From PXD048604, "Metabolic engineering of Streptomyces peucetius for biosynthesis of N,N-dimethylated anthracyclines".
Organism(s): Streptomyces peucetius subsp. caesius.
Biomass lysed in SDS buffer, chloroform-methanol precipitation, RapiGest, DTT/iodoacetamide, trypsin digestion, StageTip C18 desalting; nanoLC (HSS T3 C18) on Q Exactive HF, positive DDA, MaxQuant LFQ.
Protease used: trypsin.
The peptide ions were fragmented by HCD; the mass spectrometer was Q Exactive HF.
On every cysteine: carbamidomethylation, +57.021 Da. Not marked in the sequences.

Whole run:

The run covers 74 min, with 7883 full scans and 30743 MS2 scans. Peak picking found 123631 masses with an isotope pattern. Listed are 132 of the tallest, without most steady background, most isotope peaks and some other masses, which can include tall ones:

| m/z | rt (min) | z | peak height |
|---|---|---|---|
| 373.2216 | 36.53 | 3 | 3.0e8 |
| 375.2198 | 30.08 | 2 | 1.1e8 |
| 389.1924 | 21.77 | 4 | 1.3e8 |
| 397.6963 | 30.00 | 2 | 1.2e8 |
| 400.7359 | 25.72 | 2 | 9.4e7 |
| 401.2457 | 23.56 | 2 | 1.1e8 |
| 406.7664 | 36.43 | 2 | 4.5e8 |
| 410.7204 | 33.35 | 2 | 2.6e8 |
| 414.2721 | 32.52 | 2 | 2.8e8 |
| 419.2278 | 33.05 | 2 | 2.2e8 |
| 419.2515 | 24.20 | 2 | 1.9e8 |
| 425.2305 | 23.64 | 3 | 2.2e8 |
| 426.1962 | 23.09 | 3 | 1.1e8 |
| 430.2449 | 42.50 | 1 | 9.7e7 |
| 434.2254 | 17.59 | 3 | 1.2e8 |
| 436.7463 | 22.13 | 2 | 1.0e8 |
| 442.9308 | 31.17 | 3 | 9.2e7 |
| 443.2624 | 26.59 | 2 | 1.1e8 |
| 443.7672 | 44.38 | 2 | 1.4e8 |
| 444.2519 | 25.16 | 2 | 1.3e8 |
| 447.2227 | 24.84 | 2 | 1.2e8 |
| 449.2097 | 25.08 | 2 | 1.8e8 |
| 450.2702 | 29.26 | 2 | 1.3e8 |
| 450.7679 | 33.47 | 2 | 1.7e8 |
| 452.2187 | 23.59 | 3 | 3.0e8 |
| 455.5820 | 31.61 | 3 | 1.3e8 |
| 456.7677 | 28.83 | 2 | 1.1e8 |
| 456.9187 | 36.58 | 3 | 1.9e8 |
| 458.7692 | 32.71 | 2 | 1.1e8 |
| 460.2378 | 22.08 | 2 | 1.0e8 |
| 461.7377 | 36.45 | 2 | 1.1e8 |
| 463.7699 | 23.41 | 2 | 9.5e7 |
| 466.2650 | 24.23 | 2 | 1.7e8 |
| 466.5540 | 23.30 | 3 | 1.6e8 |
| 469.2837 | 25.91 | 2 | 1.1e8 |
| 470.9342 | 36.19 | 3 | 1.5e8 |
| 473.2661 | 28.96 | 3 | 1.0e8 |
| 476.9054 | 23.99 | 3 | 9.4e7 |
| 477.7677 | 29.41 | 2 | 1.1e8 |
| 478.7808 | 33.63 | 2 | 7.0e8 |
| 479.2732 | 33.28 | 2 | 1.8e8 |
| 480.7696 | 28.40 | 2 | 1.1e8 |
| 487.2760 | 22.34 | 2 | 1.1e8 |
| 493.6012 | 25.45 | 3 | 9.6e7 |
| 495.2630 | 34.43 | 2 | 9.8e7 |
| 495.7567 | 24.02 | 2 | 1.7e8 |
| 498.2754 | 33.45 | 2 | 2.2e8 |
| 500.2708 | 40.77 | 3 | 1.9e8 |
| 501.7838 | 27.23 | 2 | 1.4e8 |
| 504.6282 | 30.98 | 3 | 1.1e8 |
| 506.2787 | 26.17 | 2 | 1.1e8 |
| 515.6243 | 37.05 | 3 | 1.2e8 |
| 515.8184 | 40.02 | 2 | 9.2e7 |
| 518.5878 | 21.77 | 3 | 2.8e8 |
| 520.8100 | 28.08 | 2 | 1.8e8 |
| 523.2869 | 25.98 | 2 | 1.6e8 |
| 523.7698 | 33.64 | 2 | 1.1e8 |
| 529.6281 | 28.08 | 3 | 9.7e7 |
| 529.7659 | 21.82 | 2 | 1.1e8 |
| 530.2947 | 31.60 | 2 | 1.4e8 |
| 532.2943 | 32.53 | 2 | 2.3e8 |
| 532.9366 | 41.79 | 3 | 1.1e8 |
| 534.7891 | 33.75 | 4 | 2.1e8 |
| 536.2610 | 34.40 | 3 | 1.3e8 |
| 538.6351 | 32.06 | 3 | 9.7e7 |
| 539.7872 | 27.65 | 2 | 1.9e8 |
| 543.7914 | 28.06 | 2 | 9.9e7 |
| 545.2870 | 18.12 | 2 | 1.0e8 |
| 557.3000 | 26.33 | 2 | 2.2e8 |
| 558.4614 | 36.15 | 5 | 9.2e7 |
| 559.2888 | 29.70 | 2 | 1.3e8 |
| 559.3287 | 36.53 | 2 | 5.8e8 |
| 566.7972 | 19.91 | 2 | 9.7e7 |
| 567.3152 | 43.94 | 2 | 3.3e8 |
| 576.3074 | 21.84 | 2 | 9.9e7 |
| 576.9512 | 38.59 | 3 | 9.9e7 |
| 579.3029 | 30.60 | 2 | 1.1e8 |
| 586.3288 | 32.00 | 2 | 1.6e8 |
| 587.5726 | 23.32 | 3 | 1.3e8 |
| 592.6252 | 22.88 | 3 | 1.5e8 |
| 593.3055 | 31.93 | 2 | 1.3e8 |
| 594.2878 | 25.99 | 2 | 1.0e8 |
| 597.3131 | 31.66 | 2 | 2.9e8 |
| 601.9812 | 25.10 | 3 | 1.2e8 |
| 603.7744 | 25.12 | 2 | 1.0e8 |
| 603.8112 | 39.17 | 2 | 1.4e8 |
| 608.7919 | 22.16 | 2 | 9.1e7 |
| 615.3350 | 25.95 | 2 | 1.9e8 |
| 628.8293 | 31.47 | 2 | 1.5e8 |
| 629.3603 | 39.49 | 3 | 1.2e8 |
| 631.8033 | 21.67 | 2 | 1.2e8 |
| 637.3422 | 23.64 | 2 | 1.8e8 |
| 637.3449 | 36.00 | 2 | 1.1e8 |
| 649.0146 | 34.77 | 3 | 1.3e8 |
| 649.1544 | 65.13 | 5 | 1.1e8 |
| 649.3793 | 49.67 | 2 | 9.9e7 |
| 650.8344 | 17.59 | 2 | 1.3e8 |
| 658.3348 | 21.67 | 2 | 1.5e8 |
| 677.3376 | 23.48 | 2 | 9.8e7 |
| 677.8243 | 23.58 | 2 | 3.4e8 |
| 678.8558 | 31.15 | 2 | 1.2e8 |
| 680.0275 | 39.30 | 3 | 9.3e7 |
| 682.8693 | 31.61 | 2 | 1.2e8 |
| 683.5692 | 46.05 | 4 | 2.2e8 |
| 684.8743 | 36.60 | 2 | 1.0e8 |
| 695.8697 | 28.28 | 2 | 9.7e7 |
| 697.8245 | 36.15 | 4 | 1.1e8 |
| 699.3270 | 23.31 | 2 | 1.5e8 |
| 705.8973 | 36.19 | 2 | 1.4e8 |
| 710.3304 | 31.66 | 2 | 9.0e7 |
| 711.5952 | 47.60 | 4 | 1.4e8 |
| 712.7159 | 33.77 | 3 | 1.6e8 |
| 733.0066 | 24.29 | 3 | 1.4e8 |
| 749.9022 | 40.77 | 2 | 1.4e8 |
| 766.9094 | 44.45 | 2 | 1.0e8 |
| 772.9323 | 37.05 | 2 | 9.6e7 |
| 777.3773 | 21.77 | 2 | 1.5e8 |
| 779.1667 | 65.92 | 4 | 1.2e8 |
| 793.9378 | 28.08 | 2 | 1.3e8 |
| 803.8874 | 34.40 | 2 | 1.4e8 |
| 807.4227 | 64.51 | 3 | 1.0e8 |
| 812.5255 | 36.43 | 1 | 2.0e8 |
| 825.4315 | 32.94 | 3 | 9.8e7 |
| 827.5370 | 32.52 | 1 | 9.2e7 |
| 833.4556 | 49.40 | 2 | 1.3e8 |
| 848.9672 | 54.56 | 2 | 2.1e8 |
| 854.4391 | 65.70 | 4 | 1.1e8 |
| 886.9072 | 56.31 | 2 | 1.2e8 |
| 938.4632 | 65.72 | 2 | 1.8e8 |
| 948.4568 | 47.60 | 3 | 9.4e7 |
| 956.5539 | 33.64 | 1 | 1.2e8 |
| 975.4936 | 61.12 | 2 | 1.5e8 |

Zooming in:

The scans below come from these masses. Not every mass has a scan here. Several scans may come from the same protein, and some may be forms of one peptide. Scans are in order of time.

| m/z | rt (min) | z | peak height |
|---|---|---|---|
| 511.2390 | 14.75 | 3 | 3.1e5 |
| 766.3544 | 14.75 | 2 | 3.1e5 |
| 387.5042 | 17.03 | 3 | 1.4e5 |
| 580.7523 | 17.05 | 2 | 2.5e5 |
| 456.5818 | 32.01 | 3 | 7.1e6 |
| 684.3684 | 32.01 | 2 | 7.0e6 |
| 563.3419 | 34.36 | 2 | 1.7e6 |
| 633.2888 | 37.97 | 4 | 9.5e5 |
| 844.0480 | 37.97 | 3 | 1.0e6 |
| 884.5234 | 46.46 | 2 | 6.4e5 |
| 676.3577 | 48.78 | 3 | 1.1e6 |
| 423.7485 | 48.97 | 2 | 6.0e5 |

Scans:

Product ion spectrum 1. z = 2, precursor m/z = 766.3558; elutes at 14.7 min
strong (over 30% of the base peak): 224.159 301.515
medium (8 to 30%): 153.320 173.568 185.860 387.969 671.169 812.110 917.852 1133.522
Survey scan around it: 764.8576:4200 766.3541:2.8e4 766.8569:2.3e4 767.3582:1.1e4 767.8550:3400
Proposed sequence: TPAEGEQSNEDKAR
Reliability: tentative
What each peak is: 1133.522 (y10)

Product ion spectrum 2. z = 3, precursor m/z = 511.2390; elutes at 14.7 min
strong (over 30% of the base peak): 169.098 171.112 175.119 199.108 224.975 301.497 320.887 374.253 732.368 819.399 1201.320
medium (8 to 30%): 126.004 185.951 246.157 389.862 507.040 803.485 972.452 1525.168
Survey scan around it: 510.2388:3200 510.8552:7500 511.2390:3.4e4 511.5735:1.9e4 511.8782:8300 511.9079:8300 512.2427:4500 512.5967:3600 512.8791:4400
Proposed sequence: TPAEGEQSNEDKAR
Reliability: fairly confident
What each peak is: 819.399 (y7) | 374.253 (y3) | 732.368 (y6) | 175.119 (y1) | 171.112 (a2) | 199.108 (b2) | 246.157 (y2)

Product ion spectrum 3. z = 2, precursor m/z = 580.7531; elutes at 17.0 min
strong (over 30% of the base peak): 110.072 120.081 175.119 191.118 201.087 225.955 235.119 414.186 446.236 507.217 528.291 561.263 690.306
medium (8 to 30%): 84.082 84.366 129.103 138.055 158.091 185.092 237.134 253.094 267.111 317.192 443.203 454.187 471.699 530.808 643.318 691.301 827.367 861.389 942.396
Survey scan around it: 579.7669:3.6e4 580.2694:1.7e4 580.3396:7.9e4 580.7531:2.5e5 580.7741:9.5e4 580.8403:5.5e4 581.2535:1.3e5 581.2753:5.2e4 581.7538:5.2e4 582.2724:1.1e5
Proposed sequence: FADHEDEAAR
Reliability: confident
What each peak is: 414.186 (y7^2) | 110.072 (immonium H) | 175.119 (y1) | 120.081 (immonium F) | 690.306 (y6) | 561.263 (y5) | 446.236 (y4) | 507.217 (y9^2) | 201.087 (internal-EA) | 191.118 (a2) | 827.367 (y7) | 471.699 (y8^2) | 317.192 (y3) | 942.396 (y8) | 253.094 (internal-DH) | 158.091 (y1-NH3) | 267.111 (internal-HE)

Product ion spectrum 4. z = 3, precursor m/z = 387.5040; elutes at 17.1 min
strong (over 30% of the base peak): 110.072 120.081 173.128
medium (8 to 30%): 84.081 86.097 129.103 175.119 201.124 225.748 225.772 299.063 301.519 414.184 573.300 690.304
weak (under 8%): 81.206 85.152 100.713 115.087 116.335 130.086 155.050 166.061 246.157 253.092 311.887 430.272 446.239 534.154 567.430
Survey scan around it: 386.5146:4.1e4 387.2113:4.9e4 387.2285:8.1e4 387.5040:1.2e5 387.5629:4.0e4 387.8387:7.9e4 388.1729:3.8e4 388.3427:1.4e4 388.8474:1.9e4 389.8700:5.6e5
The same neutral mass as scan 3, at another charge and at about the same time. Shared peaks include that scan's y1, y4, y6 and y7^2.
Proposed sequence: FADHEDEAAR
Reliability: confident
What each peak is: 120.081 (immonium F) | 110.072 (immonium H) | 175.119 (y1) | 414.184 (y7^2) | 690.304 (y6) | 246.157 (y2) | 253.092 (internal-DH) | 446.239 (y4)

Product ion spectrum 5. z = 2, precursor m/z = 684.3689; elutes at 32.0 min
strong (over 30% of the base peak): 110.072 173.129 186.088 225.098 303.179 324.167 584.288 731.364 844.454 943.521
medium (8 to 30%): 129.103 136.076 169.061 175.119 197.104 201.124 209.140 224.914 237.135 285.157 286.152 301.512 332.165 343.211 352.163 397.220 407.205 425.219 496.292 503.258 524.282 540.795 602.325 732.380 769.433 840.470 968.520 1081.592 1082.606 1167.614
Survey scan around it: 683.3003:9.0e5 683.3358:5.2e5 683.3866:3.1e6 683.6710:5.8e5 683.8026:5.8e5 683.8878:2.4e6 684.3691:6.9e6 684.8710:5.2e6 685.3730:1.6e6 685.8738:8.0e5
Proposed sequence: TVSHVLEVAEQR
Reliability: confident
What each peak is: 844.454 (y7) | 943.521 (y8) | 225.098 (internal-SH) | 110.072 (immonium H) | 173.129 (a2) | 303.179 (y2) | 324.167 (internal-VSH) | 731.364 (y6) | 425.219 (b4) | 602.325 (y5) | 1167.614 (y10) | 524.282 (b5) | 175.119 (y1) | 540.795 (y9^2) | 407.205 (b4-H2O) | 197.104 (internal-SH-CO) | 397.220 (a4) | 201.124 (b2) | 496.292 (a5) | 503.258 (y4) | 209.140 (internal-HV-CO) | 286.152 (y2-NH3) | 237.135 (internal-HV)

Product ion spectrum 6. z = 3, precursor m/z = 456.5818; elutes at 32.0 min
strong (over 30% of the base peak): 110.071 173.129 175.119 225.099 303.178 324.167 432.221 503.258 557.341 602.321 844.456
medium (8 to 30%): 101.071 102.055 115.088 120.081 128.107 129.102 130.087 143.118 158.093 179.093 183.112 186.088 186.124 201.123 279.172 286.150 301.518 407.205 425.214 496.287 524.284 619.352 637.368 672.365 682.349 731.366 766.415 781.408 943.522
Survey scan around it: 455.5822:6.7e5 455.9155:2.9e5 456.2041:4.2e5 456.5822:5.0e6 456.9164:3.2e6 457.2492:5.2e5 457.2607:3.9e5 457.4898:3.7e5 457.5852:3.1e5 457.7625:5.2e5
The same neutral mass as scan 5, at another charge and at about the same time. Shared peaks include that scan's b5, y1, y2, y4, y5, y6, y7 and y8.
Proposed sequence: TVSHVLEVAEQR
Reliability: confident
What each peak is: 173.129 (a2) | 503.258 (y4) | 225.099 (internal-SH) | 303.178 (y2) | 175.119 (y1) | 324.167 (internal-VSH) | 844.456 (y7) | 432.221 (y3) | 110.071 (immonium H) | 602.321 (y5) | 766.415 (b7) | 943.522 (y8) | 524.284 (b5) | 101.071 (immonium Q) | 425.214 (b4) | 731.366 (y6) | 286.150 (y2-NH3) | 201.123 (b2) | 102.055 (immonium E) | 619.352 (b6-H2O) | 407.205 (b4-H2O) | 496.287 (a5) | 158.093 (y1-NH3) | 637.368 (b6) | 183.112 (b2-H2O)

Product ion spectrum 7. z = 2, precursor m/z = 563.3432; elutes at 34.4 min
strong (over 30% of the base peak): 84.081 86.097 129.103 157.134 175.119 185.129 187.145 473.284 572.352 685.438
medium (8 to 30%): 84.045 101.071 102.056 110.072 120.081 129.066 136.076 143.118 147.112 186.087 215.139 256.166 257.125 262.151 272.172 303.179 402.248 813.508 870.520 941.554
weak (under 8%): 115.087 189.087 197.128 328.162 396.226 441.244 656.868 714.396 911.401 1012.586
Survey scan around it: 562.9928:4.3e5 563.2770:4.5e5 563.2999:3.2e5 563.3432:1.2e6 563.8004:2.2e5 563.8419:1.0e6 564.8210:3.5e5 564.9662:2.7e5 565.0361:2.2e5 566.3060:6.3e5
Proposed sequence: LAAGQIVAVQR
Reliability: confident
What each peak is: 86.097 (immonium L/I) | 185.129 (b2) | 572.352 (y5) | 157.134 (a2) | 685.438 (y6) | 473.284 (y4) | 175.119 (y1) | 870.520 (y8) | 941.554 (y9) | 101.071 (immonium Q) | 257.125 (internal-AGQ) | 84.045 (immonium Q-NH3) | 186.087 (internal-GQ) | 129.066 (internal-AG) | 303.179 (y2) | 256.166 (b3) | 402.248 (y3) | 813.508 (y7) | 441.244 (b5) | 328.162 (internal-AAGQ) | 1012.586 (y10)

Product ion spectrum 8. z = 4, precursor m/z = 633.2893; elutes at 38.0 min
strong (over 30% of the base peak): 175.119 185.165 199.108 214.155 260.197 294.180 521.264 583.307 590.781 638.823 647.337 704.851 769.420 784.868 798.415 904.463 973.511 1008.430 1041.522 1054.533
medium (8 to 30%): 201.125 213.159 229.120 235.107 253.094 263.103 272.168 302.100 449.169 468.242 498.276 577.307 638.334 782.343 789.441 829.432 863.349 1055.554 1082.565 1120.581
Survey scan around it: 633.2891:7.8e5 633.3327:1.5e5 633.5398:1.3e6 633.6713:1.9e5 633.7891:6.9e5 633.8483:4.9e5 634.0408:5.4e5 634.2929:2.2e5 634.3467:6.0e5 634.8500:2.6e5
Proposed sequence: IDFDADADVCDQPTLEEHQRR
Reliability: fairly confident
What each peak is: 583.307 (y9^2) | 175.119 (y1) | 784.868 (y12^2) | 647.337 (y10^2) | 704.851 (y11^2) | 638.823 (y10-NH3^2) | 449.169 (internal-DFDA) | 302.100 (internal-DAD) | 201.125 (a2) | 229.120 (b2) | 863.349 (b8) | 638.334 (y10-H2O^2)

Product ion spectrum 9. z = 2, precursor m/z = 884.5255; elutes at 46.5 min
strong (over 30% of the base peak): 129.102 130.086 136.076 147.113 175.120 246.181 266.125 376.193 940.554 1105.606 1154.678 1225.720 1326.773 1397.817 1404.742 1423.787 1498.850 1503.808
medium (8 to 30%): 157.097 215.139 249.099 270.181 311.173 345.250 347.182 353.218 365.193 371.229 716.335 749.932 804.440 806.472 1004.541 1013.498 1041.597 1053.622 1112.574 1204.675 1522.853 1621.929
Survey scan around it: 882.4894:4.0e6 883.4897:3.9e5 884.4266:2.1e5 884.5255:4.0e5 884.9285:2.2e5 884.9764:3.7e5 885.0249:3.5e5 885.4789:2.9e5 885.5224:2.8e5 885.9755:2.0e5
Proposed sequence: GVLTATATLGRPVADVVK
Reliability: confident
What each peak is: 129.102 (a2) | 1326.773 (y13) | 1423.787 (b15) | 147.113 (y1) | 1154.678 (y11) | 246.181 (y2) | 940.554 (y9) | 1397.817 (y14) | 130.086 (y1-NH3) | 1225.720 (y12) | 1498.850 (y15) | 215.139 (internal-LT) | 345.250 (y3) | 270.181 (b3) | 1041.597 (b11) | 806.472 (y16^2) | 1522.853 (b16) | 353.218 (b4-H2O) | 1621.929 (b17) | 157.097 (b2) | 1053.622 (y10) | 371.229 (b4) | 749.932 (y15^2)

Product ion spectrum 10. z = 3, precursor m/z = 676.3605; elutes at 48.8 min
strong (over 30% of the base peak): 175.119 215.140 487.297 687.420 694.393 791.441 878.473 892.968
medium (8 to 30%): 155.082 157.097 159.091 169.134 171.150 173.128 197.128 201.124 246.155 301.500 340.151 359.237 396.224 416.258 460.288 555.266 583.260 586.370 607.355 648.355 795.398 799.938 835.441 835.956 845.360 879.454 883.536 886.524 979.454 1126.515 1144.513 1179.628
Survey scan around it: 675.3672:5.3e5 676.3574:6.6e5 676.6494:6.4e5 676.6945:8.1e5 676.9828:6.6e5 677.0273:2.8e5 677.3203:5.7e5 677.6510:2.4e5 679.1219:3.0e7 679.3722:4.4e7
Proposed sequence: ELDAGERPEFPVTVAIQR
Reliability: confident
What each peak is: 175.119 (y1) | 687.420 (y6) | 215.140 (a2) | 487.297 (y4) | 892.968 (y16^2) | 1126.515 (b10-H2O) | 197.128 (internal-PV) | 883.536 (y8) | 340.151 (b3-H2O) | 979.454 (b9-H2O) | 799.938 (y14^2) | 835.441 (y15^2) | 169.134 (internal-PV-CO) | 1144.513 (b10) | 173.128 (internal-VT-CO) | 586.370 (y5) | 416.258 (y3) | 201.124 (internal-VT)
Likely co-fragmented peptide: GTTHWFDM(+15.99)GTSPSFTAIR (3+), giving 359.237 (y3) | 460.288 (y4) | 583.260 (b5) | 607.355 (y5) | 694.393 (y6) | 791.441 (y7) | 845.360 (b7) | 878.473 (y8)

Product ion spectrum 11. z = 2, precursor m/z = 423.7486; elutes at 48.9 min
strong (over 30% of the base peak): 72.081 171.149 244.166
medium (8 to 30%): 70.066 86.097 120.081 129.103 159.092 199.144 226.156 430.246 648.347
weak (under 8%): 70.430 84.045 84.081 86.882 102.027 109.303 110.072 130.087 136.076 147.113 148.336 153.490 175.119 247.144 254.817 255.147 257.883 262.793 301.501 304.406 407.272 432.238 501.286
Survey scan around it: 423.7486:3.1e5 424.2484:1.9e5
Proposed sequence: VVFAWPK
Reliability: confident
What each peak is: 72.081 (immonium V) | 171.149 (a2) | 244.166 (y2) | 159.092 (immonium W) | 70.066 (immonium P) | 120.081 (immonium F) | 199.144 (b2) | 648.347 (y5) | 129.103 (y1-H2O) | 226.156 (y2-H2O) | 430.246 (y3) | 84.081 (immonium K-NH3) | 147.113 (y1) | 501.286 (y4) | 130.087 (y1-NH3) | 247.144 (internal-VF)

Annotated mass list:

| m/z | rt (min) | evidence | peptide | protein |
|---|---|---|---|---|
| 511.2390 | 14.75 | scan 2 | TPAEGEQSNEDKAR | - |
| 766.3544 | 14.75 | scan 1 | TPAEGEQSNEDKAR (uncertain) | - |
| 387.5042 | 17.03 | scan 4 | FADHEDEAAR | TetR/AcrR family transcriptional regulator (A0ABY6IAI6) |
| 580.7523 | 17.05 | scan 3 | FADHEDEAAR | TetR/AcrR family transcriptional regulator (A0ABY6IAI6) |
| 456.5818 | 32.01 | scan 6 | TVSHVLEVAEQR | - |
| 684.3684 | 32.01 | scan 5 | TVSHVLEVAEQR | - |
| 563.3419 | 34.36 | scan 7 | LAAGQIVAVQR | TetR/AcrR family transcriptional regulator (A0ABY6IAI6) |
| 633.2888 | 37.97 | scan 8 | IDFDADADVCDQPTLEEHQRR | - |
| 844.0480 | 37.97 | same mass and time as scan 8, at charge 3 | IDFDADADVCDQPTLEEHQRR | - |
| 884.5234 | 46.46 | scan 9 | GVLTATATLGRPVADVVK | DUF4442 domain-containing protein (A0ABY6I1P2) |
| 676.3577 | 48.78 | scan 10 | ELDAGERPEFPVTVAIQR | DUF4442 domain-containing protein (A0ABY6I1P2) |
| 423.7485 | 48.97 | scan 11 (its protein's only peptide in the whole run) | VVFAWPK | Peroxiredoxin (A0ABY6IAX7) (rests on one peptide) |

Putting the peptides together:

- Scans 3, 4 and 7: 2 peptides of TetR/AcrR family transcriptional regulator (OGH68_16770, A0ABY6IAI6). These scans cover residues 71-80 and 162-172 of its 211 residues.
- Scans 9 and 10: 2 peptides of DUF4442 domain-containing protein (OGH68_05030, A0ABY6I1P2). These scans cover residues 96-131 of its 150 residues.